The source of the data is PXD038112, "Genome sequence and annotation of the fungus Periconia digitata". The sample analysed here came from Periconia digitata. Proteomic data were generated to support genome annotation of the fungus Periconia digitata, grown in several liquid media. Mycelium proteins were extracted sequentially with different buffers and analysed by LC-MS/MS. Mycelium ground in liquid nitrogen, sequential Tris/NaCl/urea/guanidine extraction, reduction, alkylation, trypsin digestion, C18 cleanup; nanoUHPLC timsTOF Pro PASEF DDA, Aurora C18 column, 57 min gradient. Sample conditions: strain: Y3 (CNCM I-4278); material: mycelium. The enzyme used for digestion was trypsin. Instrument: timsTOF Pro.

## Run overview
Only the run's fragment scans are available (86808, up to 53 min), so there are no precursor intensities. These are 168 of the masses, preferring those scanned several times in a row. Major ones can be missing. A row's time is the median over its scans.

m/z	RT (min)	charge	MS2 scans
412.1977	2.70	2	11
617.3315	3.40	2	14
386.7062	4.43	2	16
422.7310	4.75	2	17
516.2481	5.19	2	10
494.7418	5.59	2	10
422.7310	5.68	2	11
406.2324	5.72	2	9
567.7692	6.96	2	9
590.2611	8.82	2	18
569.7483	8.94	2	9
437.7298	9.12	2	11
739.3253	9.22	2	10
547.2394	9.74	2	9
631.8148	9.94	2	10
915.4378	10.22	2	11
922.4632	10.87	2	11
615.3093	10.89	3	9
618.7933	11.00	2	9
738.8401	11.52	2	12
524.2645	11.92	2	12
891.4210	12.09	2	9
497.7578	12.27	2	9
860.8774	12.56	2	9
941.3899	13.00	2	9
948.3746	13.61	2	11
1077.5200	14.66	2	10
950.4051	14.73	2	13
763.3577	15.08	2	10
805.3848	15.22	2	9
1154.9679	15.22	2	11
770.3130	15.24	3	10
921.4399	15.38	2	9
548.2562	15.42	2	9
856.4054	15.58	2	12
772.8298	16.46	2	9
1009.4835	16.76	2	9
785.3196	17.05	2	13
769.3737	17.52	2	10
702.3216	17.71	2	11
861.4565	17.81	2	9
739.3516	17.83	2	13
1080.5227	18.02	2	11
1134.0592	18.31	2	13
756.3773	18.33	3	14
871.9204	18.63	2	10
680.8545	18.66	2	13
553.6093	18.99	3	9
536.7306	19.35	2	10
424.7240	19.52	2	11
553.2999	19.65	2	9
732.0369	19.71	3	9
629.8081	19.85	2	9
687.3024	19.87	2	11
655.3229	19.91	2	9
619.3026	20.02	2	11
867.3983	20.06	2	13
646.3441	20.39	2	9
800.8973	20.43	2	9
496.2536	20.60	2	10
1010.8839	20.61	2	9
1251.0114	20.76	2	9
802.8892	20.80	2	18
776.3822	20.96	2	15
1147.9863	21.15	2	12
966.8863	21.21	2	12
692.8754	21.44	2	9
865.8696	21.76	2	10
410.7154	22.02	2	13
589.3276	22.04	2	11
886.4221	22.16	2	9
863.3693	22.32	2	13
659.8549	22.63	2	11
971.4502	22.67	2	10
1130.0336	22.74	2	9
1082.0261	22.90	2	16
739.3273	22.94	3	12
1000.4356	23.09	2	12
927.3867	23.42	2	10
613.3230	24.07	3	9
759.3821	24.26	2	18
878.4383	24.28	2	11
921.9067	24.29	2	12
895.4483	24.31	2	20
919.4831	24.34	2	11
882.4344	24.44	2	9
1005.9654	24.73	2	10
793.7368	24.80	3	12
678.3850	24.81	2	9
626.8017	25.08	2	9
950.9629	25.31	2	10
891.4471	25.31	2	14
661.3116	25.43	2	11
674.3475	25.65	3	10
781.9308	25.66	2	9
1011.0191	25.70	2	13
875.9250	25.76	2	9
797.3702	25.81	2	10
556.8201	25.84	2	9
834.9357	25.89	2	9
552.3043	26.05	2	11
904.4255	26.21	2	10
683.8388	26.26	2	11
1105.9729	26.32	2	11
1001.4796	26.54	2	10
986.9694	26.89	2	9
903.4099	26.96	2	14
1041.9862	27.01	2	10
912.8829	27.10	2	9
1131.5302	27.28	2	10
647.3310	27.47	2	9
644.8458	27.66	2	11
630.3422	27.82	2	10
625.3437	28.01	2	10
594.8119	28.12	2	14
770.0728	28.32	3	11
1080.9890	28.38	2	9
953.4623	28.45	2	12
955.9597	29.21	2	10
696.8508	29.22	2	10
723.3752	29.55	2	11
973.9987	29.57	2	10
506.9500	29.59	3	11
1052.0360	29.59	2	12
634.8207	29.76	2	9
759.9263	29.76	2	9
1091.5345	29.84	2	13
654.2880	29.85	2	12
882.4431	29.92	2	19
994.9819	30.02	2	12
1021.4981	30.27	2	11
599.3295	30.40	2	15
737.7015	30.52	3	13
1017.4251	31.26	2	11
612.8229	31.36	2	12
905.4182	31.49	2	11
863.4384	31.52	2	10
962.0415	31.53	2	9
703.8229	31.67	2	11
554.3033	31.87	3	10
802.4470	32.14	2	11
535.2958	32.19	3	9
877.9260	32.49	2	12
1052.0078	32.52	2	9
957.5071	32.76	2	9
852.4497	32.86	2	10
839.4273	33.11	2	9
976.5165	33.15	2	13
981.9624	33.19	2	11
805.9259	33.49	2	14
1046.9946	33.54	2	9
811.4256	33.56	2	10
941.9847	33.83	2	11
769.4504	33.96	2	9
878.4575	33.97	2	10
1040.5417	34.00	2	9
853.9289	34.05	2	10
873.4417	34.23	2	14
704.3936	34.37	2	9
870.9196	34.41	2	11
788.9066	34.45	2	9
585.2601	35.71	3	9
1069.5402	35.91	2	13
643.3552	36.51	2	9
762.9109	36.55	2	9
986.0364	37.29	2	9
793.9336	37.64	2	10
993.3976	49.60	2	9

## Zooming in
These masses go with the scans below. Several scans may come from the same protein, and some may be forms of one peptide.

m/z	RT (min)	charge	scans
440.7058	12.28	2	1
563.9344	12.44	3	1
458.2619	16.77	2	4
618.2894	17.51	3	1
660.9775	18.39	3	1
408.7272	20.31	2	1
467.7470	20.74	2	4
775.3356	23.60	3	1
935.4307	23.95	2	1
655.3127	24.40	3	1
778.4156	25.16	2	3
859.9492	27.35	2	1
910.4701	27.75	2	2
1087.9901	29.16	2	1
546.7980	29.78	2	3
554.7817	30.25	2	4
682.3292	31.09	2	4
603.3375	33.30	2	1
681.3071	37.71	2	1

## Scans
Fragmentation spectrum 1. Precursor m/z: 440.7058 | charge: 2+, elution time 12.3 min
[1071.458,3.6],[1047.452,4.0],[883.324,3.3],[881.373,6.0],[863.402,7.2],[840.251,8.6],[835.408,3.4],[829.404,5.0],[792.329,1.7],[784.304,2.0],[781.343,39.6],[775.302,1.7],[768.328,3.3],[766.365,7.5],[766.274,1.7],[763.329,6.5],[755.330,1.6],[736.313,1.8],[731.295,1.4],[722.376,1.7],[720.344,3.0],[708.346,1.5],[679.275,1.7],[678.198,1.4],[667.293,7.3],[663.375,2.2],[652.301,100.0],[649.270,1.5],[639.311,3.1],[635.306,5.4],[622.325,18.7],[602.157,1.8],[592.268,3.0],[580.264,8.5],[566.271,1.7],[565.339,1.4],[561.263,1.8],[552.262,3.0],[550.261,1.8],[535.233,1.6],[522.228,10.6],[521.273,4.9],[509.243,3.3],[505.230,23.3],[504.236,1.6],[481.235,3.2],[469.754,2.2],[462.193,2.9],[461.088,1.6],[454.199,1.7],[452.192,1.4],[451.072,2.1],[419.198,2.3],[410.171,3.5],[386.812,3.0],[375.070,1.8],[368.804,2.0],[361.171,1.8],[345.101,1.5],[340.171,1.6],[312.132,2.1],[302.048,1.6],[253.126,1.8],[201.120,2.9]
Fragment assignments: 505.230 = y(5), 253.126 = y(5) 2+, 652.301 = y(6) +F, 781.343 = y(7) +E, 649.270 = b(6), 763.329 = y(7)-H2O, 201.120 = a(2)
Likeliest peptide: VEFSADGR
Estimated confidence: 90%
Source protein: Eukaryotic translation initiation factor 3 subunit I (TIF34, A0A9W4UWF8)

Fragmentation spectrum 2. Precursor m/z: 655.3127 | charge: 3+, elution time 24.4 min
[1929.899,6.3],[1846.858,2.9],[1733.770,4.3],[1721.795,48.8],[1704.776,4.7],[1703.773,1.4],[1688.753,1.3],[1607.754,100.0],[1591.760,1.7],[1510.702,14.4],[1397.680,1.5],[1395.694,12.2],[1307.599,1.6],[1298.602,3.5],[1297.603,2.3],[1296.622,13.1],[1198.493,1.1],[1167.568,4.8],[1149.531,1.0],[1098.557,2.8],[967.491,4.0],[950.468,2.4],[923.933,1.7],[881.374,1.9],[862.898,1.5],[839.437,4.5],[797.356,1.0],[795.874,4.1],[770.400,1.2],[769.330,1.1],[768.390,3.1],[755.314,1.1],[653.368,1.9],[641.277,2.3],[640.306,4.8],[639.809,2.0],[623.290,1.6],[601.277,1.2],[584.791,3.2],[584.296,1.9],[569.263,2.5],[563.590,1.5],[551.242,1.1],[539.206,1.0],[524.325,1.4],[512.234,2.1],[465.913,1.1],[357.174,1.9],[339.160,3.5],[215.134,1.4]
Fragment assignments: 524.325 = y(4), 653.368 = y(5) +E, 768.390 = y(6) +D, 839.437 = y(7) +A, 967.491 = y(8) +Q, 1167.568 = y(10) +AE, 584.296 = y(10) 2+, 1296.622 = y(11) +E, 1395.694 = y(12) +V, 1510.702 = y(13) +D, 1607.754 = y(14) +P, 1721.795 = y(15) +N, 357.174 = b(3) +EIN, 569.263 = b(5) +PD, 797.356 = b(7) +VE, 950.468 = y(8)-NH3, 639.809 = y(11)-H2O 2+, 640.306 = y(11)-NH3 2+, 795.874 = y(14)-NH3 2+, 1703.773 = y(15)-H2O, 1704.776 = y(15)-NH3, 339.160 = b(3)-H2O, 551.242 = b(5)-H2O, 215.134 = a(2), 512.234 = internal PDVEA, 641.277 = internal PDVEAE
Likeliest peptide: EINPDVEAEQADEHVLR
Estimated confidence: 99%
Source protein: Eukaryotic translation initiation factor 3 subunit I (TIF34, A0A9W4UWF8)

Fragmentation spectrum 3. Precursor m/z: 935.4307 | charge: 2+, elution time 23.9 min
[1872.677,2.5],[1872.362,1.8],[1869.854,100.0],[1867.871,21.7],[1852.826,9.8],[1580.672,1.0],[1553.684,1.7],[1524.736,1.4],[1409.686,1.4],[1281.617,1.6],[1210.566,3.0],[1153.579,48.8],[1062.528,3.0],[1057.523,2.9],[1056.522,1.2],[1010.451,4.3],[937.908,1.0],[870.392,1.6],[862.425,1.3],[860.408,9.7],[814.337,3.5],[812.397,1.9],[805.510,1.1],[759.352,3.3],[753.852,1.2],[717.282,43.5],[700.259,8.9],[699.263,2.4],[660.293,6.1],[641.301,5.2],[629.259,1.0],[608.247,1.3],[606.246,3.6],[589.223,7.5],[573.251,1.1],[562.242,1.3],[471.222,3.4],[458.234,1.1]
Fragment assignments: 458.234 = y(4), 573.251 = y(5) +D, 660.293 = y(6) +S, 759.352 = y(7) +V, 860.408 = y(8) +T, 1056.522 = y(10) +PV, 1153.579 = y(11) +P, 1281.617 = y(12) +Q, 1409.686 = y(13) +Q, 1524.736 = y(14) +D, 812.397 = y(15) 2+ +V, 589.223 = b(5), 717.282 = b(6) +Q, 814.337 = b(7) +P, 1010.451 = b(9) +PV, 1210.566 = b(11) +TV, 753.852 = y(14)-H2O 2+, 699.263 = b(6)-H2O, 700.259 = b(6)-NH3, 1580.672 = b(15)-H2O, 1869.854 = prec
Likeliest peptide: MDVDQQPPVTVSDGEPR
Estimated confidence: 99%
Source protein: Translin (PDIGIT_LOCUS10893, A0A9W4UJI5)

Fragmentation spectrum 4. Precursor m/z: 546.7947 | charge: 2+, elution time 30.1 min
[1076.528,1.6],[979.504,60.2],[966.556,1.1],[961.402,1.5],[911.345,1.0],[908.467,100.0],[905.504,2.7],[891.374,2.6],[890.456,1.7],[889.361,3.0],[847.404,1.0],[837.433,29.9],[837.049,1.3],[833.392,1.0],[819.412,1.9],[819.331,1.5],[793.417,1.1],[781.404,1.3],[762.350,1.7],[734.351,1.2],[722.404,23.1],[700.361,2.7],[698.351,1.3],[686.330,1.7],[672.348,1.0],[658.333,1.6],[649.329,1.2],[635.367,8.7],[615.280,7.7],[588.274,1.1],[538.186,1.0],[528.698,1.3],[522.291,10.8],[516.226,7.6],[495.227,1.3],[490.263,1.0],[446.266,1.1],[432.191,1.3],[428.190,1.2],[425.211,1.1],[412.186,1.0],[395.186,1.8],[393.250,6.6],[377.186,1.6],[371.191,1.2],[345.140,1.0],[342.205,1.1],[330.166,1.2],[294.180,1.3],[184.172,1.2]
Fragment assignments: 294.180 = y(2) +FK, 393.250 = y(3) +V, 522.291 = y(4) +E, 635.367 = y(5) +L, 722.404 = y(6) +S, 837.433 = y(7) +D, 908.467 = y(8) +A, 979.504 = y(9) +A, 490.263 = y(9) 2+, 371.191 = b(4), 819.412 = y(7)-H2O, 890.456 = y(8)-H2O, 781.404 = b(8)-H2O, 330.166 = internal SLE, 345.140 = internal AADS
Likeliest peptide: LAADSLEVFK
Estimated confidence: 99%
Source protein: Eukaryotic translation initiation factor 3 subunit I (TIF34, A0A9W4UWF8)

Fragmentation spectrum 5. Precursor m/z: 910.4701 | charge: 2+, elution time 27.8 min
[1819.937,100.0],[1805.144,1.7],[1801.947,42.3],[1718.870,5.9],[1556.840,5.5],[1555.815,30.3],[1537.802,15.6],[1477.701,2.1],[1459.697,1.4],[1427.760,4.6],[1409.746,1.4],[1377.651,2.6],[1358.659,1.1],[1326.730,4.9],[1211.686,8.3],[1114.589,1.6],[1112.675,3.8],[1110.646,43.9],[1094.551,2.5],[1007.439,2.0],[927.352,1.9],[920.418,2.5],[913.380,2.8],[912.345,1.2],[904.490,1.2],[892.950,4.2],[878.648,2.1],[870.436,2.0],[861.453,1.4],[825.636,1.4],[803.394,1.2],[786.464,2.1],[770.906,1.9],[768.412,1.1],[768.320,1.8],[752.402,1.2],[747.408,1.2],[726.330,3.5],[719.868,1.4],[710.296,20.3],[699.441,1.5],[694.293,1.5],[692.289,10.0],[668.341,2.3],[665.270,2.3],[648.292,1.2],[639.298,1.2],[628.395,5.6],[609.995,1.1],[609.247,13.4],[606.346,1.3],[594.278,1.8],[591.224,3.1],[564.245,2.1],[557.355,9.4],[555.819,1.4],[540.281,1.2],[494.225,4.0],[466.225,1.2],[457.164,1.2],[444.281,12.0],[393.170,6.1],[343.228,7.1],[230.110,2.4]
Fragment assignments: 343.228 = y(3) +PVK, 444.281 = y(4) +T, 557.355 = y(5) +I, 628.395 = y(6) +A, 699.441 = y(7) +A, 786.464 = y(8) +S, 1110.646 = y(11) +PLN, 555.819 = y(11) 2+, 1211.686 = y(12) +T, 606.346 = y(12) 2+, 1326.730 = y(13) +D, 1427.760 = y(14) +T, 1555.815 = y(15) +Q, 1718.870 = y(16) +Y, 393.170 = b(3) +TYQ, 494.225 = b(4) +T, 609.247 = b(5) +D, 710.296 = b(6) +T, 920.418 = b(8) +PL, 1477.701 = b(14), 1409.746 = y(14)-H2O, 1537.802 = y(15)-H2O, 591.224 = b(5)-H2O, 692.289 = b(6)-H2O, 1358.659 = b(13)-H2O, 1459.697 = b(14)-H2O, 466.225 = a(4), 230.110 = internal QT
Likeliest peptide: TYQTDTPLNSAAITPVK
Estimated confidence: 99%
Source protein: Eukaryotic translation initiation factor 3 subunit I (TIF34, A0A9W4UWF8)

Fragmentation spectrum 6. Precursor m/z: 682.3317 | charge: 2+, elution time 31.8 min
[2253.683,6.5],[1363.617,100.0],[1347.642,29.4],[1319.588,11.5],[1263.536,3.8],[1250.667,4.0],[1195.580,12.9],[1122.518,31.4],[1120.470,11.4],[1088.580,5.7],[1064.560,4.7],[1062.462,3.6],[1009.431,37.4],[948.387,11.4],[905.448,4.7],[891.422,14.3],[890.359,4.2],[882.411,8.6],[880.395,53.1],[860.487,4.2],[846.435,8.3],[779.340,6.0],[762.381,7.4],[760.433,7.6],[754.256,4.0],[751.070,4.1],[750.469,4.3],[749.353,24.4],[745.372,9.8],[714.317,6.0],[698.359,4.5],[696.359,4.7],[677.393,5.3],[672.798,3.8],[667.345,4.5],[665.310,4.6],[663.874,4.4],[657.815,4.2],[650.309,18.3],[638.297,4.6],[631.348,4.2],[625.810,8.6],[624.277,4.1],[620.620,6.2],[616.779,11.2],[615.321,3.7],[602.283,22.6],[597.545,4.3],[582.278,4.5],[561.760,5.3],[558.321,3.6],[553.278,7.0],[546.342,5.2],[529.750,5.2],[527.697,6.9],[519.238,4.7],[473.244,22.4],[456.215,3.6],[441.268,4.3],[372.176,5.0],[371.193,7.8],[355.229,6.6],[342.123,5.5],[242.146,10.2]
Fragment assignments: 473.244 = y(5), 602.283 = y(6) +E, 749.353 = y(7) +F, 880.395 = y(8) +M, 1009.431 = y(9) +E, 1122.518 = y(10) +L, 561.760 = y(10) 2+, 242.146 = b(2) +LQ, 355.229 = b(3) +L, 615.321 = b(5) +EM, 762.381 = b(6) +F, 891.422 = b(7) +E, 456.215 = y(5)-NH3, 616.779 = y(11)-H2O 2+, 371.193 = internal QLE
Likeliest peptide: LQLEMFEPSGGR
Estimated confidence: 99%
Source protein: Translin (PDIGIT_LOCUS10893, A0A9W4UJI5)

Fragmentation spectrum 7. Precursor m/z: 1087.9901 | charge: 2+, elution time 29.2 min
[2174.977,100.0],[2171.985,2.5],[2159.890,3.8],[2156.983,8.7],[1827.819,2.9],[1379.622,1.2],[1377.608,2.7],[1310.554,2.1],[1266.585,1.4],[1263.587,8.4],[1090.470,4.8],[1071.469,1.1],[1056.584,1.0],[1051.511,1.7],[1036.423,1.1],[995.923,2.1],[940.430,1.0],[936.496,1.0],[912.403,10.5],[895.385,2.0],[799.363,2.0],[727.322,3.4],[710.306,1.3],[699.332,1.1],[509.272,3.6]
Fragment assignments: 509.272 = y(4), 936.496 = y(8), 1051.511 = y(9) +D, 1263.587 = y(11) +PD, 1377.608 = y(12) +N, 1827.819 = y(16), 995.923 = y(17) 2+ +Y, 727.322 = b(6), 912.403 = b(8) +AN, 1310.554 = b(12), 895.385 = b(8)-NH3, 699.332 = a(6), 2174.977 = prec
Likeliest peptide: AIYSYEANPDDANEISFQK
Estimated confidence: 99%
Source protein: SH3 domain-containing protein (PDIGIT_LOCUS3133, A0A9W4XRI3)

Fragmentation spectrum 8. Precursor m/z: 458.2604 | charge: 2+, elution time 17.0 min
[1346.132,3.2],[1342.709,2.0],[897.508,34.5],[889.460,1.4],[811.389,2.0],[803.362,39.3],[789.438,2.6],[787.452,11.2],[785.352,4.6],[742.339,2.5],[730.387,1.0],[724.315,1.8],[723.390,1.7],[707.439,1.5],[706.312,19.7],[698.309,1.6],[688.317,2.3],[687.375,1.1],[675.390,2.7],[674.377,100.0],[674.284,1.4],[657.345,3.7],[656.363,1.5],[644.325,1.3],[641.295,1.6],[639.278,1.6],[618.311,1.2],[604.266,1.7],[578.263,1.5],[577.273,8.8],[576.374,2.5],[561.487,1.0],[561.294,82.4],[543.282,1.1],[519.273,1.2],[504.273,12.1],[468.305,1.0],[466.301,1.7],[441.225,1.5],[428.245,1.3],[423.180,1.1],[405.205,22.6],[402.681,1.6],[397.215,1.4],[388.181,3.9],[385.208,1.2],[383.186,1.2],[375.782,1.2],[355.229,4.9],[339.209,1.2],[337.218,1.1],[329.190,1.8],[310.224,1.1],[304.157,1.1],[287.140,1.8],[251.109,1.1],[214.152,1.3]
Fragment assignments: 304.157 = y(2) +ER, 405.205 = y(3) +T, 504.273 = y(4) +V, 561.294 = y(5) +G, 674.377 = y(6) +L, 787.452 = y(7) +L, 355.229 = b(3) +QLL, 388.181 = y(3)-NH3, 543.282 = y(5)-H2O, 656.363 = y(6)-H2O, 657.345 = y(6)-NH3, 337.218 = b(3)-H2O, 723.390 = b(7)-H2O, 214.152 = a(2)
Likeliest peptide: QLLGVTER
Estimated confidence: 99%
Source protein: Eukaryotic translation initiation factor 3 subunit I (TIF34, A0A9W4UWF8)

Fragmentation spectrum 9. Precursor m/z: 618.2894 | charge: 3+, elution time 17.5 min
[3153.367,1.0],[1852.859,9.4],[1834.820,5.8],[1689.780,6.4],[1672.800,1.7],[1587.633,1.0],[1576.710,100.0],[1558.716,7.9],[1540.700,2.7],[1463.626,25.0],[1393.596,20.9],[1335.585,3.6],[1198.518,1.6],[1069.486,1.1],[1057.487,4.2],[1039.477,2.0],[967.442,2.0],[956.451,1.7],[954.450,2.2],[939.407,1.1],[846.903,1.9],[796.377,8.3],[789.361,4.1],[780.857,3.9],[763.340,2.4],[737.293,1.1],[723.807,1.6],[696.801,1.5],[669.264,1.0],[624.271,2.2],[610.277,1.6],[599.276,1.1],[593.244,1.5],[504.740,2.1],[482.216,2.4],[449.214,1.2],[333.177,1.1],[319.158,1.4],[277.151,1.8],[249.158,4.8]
Fragment assignments: 319.158 = y(3) +DGK, 482.216 = y(4) +Y, 610.277 = y(5) +Q, 796.377 = y(7) +VS, 449.214 = y(8) 2+ +T, 954.450 = y(9) +G, 1069.486 = y(10) +D, 1198.518 = y(11) +E, 1335.585 = y(12) +H, 696.801 = y(13) 2+ +G, 1463.626 = y(14) +A, 1576.710 = y(15) +I, 1689.780 = y(16) +I, 277.151 = b(2) +YI, 956.451 = b(9), 1057.487 = b(10) +T, 593.244 = y(5)-NH3, 723.807 = y(14)-NH3 2+, 1558.716 = y(15)-H2O, 1672.800 = y(16)-NH3, 1039.477 = b(10)-H2O, 249.158 = a(2), 1852.859 = prec
Likeliest peptide: YIIAGHEDGTVSQYDGK
Estimated confidence: 99%
Source protein: Eukaryotic translation initiation factor 3 subunit I (TIF34, A0A9W4UWF8)

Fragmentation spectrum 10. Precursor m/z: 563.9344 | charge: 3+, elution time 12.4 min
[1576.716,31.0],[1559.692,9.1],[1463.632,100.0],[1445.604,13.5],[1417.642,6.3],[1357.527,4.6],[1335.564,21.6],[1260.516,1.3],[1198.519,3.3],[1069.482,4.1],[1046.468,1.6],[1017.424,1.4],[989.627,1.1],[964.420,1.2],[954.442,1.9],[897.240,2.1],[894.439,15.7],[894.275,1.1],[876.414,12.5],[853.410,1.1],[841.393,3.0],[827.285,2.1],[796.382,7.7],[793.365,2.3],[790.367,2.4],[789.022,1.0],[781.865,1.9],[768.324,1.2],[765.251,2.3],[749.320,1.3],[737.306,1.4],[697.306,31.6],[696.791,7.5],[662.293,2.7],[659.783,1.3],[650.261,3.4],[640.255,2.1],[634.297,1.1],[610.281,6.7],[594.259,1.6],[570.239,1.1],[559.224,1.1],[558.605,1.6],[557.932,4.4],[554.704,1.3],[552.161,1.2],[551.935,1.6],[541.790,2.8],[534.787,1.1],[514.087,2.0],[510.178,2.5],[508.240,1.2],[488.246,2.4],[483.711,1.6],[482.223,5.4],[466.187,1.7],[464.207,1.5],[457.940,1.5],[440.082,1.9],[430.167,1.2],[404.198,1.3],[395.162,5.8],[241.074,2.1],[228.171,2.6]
Against scan 9, the neutral mass is about 163.07 Da lighter. Recurring here: that scan's y(7), y(9), y(10), y(11), y(12), y(13) 2+, y(14) and y(15). Moved by the same mass: that scan's b(10) to 894.439 (b(9) here).
Fragment assignments: 482.223 = y(4), 610.281 = y(5) +Q, 697.306 = y(6) +S, 796.382 = y(7) +V, 954.442 = y(9) +GT, 1069.482 = y(10) +D, 1198.519 = y(11) +E, 1335.564 = y(12) +H, 696.791 = y(13) 2+ +G, 1463.632 = y(14) +A, 1576.716 = y(15) +I, 894.439 = b(9), 464.207 = y(4)-H2O, 659.783 = y(12)-NH3 2+, 1445.604 = y(14)-H2O, 1559.692 = y(15)-NH3, 876.414 = b(9)-H2O, 488.246 = b(10)-H2O 2+, 557.932 = prec-H2O 3+
Likeliest peptide: IIAGHEDGTVSQYDGK
Estimated confidence: 99%
Source protein: Eukaryotic translation initiation factor 3 subunit I (TIF34, A0A9W4UWF8)

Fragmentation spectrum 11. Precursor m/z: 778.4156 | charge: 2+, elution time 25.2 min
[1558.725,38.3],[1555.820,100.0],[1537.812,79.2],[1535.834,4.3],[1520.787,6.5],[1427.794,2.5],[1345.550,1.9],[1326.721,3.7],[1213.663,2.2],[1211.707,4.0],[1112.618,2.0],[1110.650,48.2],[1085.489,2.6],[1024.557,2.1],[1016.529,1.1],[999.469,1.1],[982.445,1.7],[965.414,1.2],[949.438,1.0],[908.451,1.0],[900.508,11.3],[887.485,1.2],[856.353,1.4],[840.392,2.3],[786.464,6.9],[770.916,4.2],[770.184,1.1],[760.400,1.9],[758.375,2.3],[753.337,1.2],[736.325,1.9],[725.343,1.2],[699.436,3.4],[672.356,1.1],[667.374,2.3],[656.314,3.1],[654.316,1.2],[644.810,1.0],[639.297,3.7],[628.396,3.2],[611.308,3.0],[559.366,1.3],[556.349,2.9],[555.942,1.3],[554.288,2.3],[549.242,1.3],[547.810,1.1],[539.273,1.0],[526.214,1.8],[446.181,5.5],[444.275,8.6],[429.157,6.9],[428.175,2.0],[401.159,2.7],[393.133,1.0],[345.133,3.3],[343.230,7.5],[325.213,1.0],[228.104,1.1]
Compared with scan 5, this peptide measures about 264.11 Da lighter. Recurring here: that scan's y(3), y(4), y(6), y(7), y(8), y(11), y(12) and y(13). Shifted by that mass: scan 5's b(5) to 345.133 (b(3) here), b(6) to 446.181 (b(4) here), b(8) to 656.314 (b(6) here).
Fragment assignments: 343.230 = y(3) +PVK, 444.275 = y(4) +T, 628.396 = y(6) +AI, 699.436 = y(7) +A, 786.464 = y(8) +S, 900.508 = y(9) +N, 1110.650 = y(11) +PL, 1211.707 = y(12) +T, 1326.721 = y(13) +D, 1427.794 = y(14) +T, 345.133 = b(3) +QTD, 446.181 = b(4) +T, 656.314 = b(6) +PL, 999.469 = b(10), 428.175 = b(4)-H2O, 429.157 = b(4)-NH3, 526.214 = b(5)-NH3, 639.297 = b(6)-NH3, 753.337 = b(7)-NH3, 982.445 = b(10)-NH3, 1555.820 = prec, 554.288 = internal PLNSAA
Likeliest peptide: QTDTPLNSAAITPVK
Estimated confidence: 99%
Source protein: Eukaryotic translation initiation factor 3 subunit I (TIF34, A0A9W4UWF8)

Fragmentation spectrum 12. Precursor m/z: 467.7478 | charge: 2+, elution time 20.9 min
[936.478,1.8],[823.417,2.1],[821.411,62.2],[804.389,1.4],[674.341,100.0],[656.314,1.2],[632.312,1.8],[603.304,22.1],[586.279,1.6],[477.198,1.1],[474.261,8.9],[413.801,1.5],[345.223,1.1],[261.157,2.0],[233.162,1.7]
Fragment assignments: 345.223 = y(3) +IGR, 474.261 = y(4) +E, 603.304 = y(5) +E, 674.341 = y(6) +A, 821.411 = y(7) +F, 261.157 = b(2) +IF, 586.279 = y(5)-NH3, 804.389 = y(7)-NH3, 233.162 = a(2)
Likeliest peptide: IFAEEIGR
Estimated confidence: 99%
Source protein: Eukaryotic translation initiation factor 3 subunit I (TIF34, A0A9W4UWF8)

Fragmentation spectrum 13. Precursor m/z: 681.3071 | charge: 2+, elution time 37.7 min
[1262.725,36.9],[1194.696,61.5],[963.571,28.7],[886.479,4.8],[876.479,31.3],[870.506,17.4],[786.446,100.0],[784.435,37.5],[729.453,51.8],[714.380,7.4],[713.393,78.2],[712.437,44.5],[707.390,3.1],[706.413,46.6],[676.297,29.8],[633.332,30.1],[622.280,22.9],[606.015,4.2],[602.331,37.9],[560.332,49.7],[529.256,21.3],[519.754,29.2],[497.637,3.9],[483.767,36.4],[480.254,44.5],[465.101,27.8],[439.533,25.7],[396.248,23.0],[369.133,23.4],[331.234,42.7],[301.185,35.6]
Fragment assignments: no ion series assigned
Likeliest peptide: unknown

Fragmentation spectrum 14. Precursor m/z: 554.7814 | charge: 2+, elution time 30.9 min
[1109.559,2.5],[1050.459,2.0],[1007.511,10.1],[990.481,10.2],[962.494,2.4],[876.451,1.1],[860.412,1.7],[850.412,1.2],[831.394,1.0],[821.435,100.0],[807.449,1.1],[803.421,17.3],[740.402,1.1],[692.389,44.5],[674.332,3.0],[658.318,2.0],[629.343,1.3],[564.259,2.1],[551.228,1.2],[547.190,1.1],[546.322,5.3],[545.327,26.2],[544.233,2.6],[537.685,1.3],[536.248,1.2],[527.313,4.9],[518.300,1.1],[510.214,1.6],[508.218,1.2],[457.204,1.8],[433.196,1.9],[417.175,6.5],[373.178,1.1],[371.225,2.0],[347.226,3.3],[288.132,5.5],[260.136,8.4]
Fragment assignments: 347.226 = y(3) +SIK, 545.327 = y(5) +PT, 692.389 = y(6) +F, 821.435 = y(7) +E, 1007.511 = y(8) +W, 288.132 = b(2) +TW, 417.175 = b(3) +E, 527.313 = y(5)-H2O, 803.421 = y(7)-H2O, 990.481 = y(8)-NH3, 260.136 = a(2)
Likeliest peptide: TWEFPTSIK
Estimated confidence: 99%
Source protein: Eukaryotic translation initiation factor 3 subunit I (TIF34, A0A9W4UWF8)

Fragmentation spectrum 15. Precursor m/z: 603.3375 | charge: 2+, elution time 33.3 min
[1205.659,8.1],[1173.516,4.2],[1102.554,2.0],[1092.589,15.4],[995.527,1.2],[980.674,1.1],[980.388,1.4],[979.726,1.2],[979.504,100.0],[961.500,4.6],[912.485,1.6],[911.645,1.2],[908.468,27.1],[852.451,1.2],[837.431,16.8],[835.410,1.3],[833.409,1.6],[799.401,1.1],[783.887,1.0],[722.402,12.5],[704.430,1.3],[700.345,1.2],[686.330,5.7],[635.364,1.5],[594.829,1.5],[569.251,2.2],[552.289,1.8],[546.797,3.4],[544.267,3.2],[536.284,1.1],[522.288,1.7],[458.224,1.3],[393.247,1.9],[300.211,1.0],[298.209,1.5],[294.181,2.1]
Relative to scan 4, the neutral mass is about 113.09 Da heavier. The peaks in common include scan 4's y(2), y(3), y(4), y(5), y(6), y(7), y(8) and y(9). Shifted by that mass, divided by the ion's charge: that scan's y(9) 2+ to 546.797 (y(10) 2+ here).
Fragment assignments: 294.181 = y(2) +FK, 393.247 = y(3) +V, 522.288 = y(4) +E, 635.364 = y(5) +L, 722.402 = y(6) +S, 837.431 = y(7) +D, 908.468 = y(8) +A, 979.504 = y(9) +A, 1092.589 = y(10) +L, 546.797 = y(10) 2+, 298.209 = b(3) +ILA, 961.500 = y(9)-H2O, 594.829 = prec-NH3 2+
Likeliest peptide: ILAADSLEVFK
Estimated confidence: 99%
Source protein: Eukaryotic translation initiation factor 3 subunit I (TIF34, A0A9W4UWF8)

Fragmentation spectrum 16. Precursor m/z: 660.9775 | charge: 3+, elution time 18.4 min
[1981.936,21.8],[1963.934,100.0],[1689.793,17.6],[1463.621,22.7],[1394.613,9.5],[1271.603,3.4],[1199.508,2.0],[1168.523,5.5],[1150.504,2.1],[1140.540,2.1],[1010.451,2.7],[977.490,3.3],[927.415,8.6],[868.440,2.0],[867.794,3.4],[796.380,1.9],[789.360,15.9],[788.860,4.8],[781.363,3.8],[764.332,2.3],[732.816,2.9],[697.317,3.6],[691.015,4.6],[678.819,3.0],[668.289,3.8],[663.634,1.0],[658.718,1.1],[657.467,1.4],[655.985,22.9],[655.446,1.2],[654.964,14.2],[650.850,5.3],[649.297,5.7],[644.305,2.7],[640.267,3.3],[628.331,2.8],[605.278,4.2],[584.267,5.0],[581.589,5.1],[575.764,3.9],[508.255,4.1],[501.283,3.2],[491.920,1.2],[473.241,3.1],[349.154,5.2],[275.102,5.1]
Relative to scan 9, this peptide measures about 128.06 Da heavier. Shared peaks include that scan's y(7), y(14) and y(16).
Fragment assignments: 697.317 = y(6), 349.154 = y(6) 2+, 796.380 = y(7) +V, 668.289 = y(12) 2+, 1463.621 = y(14) +AG, 788.860 = y(15) 2+ +I, 1689.793 = y(16) +I, 275.102 = b(2)-NH3, 628.331 = b(6)-H2O, 1010.451 = b(9)-NH3, 1168.523 = b(11)-NH3, 584.267 = b(11)-H2O 2+, 654.964 = prec-H2O 3+
Likeliest peptide: QYIIAGHEDGTVSQYDGK
Estimated confidence: 90%
Source protein: Eukaryotic translation initiation factor 3 subunit I (TIF34, A0A9W4UWF8)

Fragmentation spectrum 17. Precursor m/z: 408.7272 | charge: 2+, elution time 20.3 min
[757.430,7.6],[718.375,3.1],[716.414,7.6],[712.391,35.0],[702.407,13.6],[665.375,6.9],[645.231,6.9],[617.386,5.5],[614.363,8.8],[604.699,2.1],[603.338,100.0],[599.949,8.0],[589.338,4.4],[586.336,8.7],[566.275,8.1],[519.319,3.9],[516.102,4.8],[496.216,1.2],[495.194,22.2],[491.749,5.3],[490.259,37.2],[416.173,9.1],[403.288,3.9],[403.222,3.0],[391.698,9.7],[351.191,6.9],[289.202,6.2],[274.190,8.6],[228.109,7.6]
Fragment assignments: 403.222 = y(3) +DLR, 490.259 = y(4) +S, 603.338 = y(5) +L, 702.407 = y(6) +V
Likeliest peptide: NVLSDLR
Estimated confidence: 70%
Other possibilities: another sequence or form (30%)
Source protein: Translin (PDIGIT_LOCUS10893, A0A9W4UJI5), if the peptide is right

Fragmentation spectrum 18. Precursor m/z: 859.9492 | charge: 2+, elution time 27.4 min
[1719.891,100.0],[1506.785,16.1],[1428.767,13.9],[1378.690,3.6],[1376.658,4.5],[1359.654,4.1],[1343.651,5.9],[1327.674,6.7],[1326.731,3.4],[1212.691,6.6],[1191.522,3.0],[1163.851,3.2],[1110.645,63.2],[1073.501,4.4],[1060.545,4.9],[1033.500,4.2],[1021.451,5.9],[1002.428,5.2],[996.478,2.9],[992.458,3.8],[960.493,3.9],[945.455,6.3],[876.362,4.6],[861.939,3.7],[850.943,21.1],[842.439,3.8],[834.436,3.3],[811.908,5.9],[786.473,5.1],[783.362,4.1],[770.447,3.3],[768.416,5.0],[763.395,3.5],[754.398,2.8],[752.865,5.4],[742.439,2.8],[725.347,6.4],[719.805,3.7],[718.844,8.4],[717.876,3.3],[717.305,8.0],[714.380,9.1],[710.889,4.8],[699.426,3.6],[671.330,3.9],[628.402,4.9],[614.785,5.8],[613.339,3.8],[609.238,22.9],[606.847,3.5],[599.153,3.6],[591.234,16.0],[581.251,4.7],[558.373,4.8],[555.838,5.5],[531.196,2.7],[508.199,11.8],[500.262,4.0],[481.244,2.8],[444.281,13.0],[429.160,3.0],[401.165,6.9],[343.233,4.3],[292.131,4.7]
Relative to scan 5, the neutral mass is about 101.04 Da lighter. Recurring here: scan 5's y(3), y(4), y(6), y(7), y(8), y(11) and y(13). Shifted by that mass, divided by the ion's charge: that scan's b(3) to 292.131 (b(2) here), b(5) to 508.199 (b(4) here), b(14) to 1376.658 (b(13) here), y(12) 2+ to 555.838 (y(11) 2+ here).
Fragment assignments: 343.233 = y(3) +PVK, 444.281 = y(4) +T, 628.402 = y(6) +AI, 699.426 = y(7) +A, 786.473 = y(8) +S, 1110.645 = y(11) +PLN, 555.838 = y(11) 2+, 1326.731 = y(13) +DT, 714.380 = y(14) 2+ +T, 292.131 = b(2) +YQ, 508.199 = b(4) +TD, 1376.658 = b(13), 591.234 = b(5)-H2O, 1073.501 = b(10)-H2O, 1359.654 = b(13)-NH3, 850.943 = prec-H2O 2+
Likeliest peptide: YQTDTPLNSAAITPVK
Estimated confidence: 99%
Source protein: Eukaryotic translation initiation factor 3 subunit I (TIF34, A0A9W4UWF8)

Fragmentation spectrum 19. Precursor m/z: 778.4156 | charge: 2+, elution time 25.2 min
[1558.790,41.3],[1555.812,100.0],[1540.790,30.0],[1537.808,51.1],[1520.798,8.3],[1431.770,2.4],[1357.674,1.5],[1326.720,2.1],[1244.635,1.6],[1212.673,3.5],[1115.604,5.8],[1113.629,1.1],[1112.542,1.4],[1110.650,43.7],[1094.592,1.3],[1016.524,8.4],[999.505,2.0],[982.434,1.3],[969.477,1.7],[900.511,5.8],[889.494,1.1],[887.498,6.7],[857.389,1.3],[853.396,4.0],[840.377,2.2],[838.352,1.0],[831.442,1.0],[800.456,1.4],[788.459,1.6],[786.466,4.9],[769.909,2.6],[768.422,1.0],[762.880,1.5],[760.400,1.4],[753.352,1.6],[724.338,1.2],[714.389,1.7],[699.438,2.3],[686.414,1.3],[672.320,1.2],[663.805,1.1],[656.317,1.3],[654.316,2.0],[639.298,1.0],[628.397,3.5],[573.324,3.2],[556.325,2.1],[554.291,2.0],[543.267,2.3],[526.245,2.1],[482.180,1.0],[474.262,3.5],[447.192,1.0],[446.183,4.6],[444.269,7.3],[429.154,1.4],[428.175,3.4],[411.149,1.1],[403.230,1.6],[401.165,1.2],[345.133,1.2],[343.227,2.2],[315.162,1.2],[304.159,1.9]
Same precursor as scan 11 and at about the same time. The peaks in common include that scan's b(6), y(3), y(6), y(7), y(8), y(9), y(11) and y(13).
Fragment assignments: 343.227 = y(3) +PVK, 628.397 = y(6) +AIT, 699.438 = y(7) +A, 786.466 = y(8) +S, 900.511 = y(9) +N, 1110.650 = y(11) +PL, 1326.720 = y(13) +DT, 714.389 = y(14) 2+ +T, 345.133 = b(3) +QTD, 446.183 = b(4) +T, 656.317 = b(6) +PL, 857.389 = b(8) +NS, 1112.542 = b(11) +AAI, 428.175 = b(4)-H2O, 429.154 = b(4)-NH3, 639.298 = b(6)-NH3, 753.352 = b(7)-NH3, 840.377 = b(8)-NH3, 982.434 = b(10)-NH3, 769.909 = prec-NH3 2+, 1555.812 = prec, 315.162 = internal LNS, 554.291 = internal PLNSAA
Likeliest peptide: QTDTPLNSAAITPVK
Estimated confidence: 99%
Source protein: Eukaryotic translation initiation factor 3 subunit I (TIF34, A0A9W4UWF8)

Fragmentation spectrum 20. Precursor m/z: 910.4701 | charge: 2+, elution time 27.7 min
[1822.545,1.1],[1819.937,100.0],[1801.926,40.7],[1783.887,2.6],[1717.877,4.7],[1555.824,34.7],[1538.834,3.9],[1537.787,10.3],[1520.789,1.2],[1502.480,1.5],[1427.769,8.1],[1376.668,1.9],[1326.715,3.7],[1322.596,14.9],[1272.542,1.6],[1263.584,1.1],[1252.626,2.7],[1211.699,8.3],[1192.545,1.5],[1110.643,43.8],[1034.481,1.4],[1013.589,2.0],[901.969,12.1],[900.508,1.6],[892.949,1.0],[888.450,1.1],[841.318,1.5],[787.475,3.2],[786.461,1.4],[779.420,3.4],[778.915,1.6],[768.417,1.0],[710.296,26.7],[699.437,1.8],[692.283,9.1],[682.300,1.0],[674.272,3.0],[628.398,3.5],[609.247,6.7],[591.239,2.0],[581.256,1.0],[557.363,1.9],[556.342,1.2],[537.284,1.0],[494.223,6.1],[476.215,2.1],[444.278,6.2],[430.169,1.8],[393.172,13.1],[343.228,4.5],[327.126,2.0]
Same precursor as scan 5 and at about the same time. Recurring here: scan 5's y(6), y(7), y(8), y(11), y(12), y(13), y(14) and y(15).
Fragment assignments: 343.228 = y(3) +PVK, 444.278 = y(4) +T, 557.363 = y(5) +I, 628.398 = y(6) +A, 699.437 = y(7) +A, 786.461 = y(8) +S, 900.508 = y(9) +N, 1013.589 = y(10) +L, 1110.643 = y(11) +P, 1211.699 = y(12) +T, 1326.715 = y(13) +D, 1427.769 = y(14) +T, 1555.824 = y(15) +Q, 393.172 = b(3) +TYQ, 494.223 = b(4) +T, 609.247 = b(5) +D, 710.296 = b(6) +T, 1034.481 = b(9) +PLN, 1192.545 = b(11) +SA, 1263.584 = b(12) +A, 1376.668 = b(13) +I, 476.215 = b(4)-H2O, 591.239 = b(5)-H2O, 692.283 = b(6)-H2O, 581.256 = a(5), 682.300 = a(6), 901.969 = prec-NH3 2+, 1819.937 = prec
Likeliest peptide: TYQTDTPLNSAAITPVK
Estimated confidence: 99%
Source protein: Eukaryotic translation initiation factor 3 subunit I (TIF34, A0A9W4UWF8)

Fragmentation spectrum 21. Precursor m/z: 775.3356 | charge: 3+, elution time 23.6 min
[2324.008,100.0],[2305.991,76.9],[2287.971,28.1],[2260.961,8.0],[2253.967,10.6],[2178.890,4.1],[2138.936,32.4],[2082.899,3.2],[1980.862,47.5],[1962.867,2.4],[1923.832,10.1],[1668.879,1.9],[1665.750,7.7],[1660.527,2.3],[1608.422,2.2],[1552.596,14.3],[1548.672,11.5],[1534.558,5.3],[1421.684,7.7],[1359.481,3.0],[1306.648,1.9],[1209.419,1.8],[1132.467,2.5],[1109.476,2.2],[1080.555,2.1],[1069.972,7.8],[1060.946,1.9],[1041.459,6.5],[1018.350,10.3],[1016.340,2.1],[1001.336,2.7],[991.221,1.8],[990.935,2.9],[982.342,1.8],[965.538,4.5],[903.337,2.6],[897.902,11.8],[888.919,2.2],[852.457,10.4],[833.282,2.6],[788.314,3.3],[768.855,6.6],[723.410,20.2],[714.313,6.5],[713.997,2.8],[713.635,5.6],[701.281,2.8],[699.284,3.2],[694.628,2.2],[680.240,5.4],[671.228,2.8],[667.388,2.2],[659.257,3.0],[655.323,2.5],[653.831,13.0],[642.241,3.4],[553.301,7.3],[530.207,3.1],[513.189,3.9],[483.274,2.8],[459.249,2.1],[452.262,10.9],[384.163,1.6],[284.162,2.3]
Fragment assignments: 452.262 = y(4), 553.301 = y(5) +T, 723.410 = y(7) +GL, 852.457 = y(8) +E, 965.538 = y(9) +L, 483.274 = y(9) 2+, 1080.555 = y(10) +D, 1306.648 = y(12) +PE, 653.831 = y(12) 2+, 1421.684 = y(13) +D, 768.855 = y(14) 2+ +D, 1665.750 = y(15) +E, 897.902 = y(16) 2+ +E, 1923.832 = y(17) +E, 1980.862 = y(18) +G, 990.935 = y(18) 2+, 1041.459 = y(19) 2+ +T, 2138.936 = y(20) +G, 1069.972 = y(20) 2+, 659.257 = b(7), 788.314 = b(8) +E, 903.337 = b(9) +D, 1018.350 = b(10) +D, 1359.481 = b(13) +PED, 1962.867 = y(18)-H2O, 1060.946 = y(20)-H2O 2+, 513.189 = b(6)-NH3, 642.241 = b(7)-NH3, 1001.336 = b(10)-NH3, 2324.008 = prec
Likeliest peptide: ANGTGEEEDDPEDLEGLTPAHK
Estimated confidence: 99%
Source protein: BHLH domain-containing protein (PDIGIT_LOCUS5367, A0A9W4XKX8)

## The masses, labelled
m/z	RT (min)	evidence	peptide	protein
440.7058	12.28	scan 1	VEFSADGR	TIF34
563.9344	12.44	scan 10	IIAGHEDGTVSQYDGK	TIF34
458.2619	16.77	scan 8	QLLGVTER	TIF34
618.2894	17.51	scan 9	YIIAGHEDGTVSQYDGK	TIF34
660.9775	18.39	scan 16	QYIIAGHEDGTVSQYDGK	TIF34
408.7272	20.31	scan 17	NVLSDLR (uncertain)	Translin (A0A9W4UJI5), if the peptide is right
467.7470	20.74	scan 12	IFAEEIGR	TIF34
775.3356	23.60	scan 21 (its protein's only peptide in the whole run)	ANGTGEEEDDPEDLEGLTPAHK	BHLH domain-containing protein (A0A9W4XKX8) (rests on one peptide)
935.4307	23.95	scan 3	MDVDQQPPVTVSDGEPR	Translin (A0A9W4UJI5)
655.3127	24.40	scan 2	EINPDVEAEQADEHVLR	TIF34
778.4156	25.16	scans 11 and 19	QTDTPLNSAAITPVK	TIF34
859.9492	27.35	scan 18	YQTDTPLNSAAITPVK	TIF34
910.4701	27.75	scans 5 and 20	TYQTDTPLNSAAITPVK	TIF34
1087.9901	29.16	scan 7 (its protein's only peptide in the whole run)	AIYSYEANPDDANEISFQK	SH3 domain-containing protein (A0A9W4XRI3) (rests on one peptide)
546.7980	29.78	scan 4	LAADSLEVFK	TIF34
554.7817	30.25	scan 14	TWEFPTSIK	TIF34
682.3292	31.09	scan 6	LQLEMFEPSGGR	Translin (A0A9W4UJI5)
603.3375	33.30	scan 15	ILAADSLEVFK	TIF34
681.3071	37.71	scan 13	no label	-

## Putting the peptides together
- Scans 1, 2, 4, 5, 8, 9, 10, 11, 12, 14, 15, 16, 18, 19 and 20: 13 peptides of Eukaryotic translation initiation factor 3 subunit I (TIF34, A0A9W4UWF8). These scans cover residues 129-137, 139-154, 166-182, 200-217, 259-286 and 318-325 of its 381 residues.
- Scans 3 and 6: 2 peptides of Translin (PDIGIT_LOCUS10893, A0A9W4UJI5). These scans cover residues 210-226 and 237-248 of its 300 residues. Scan 17 may belong here too.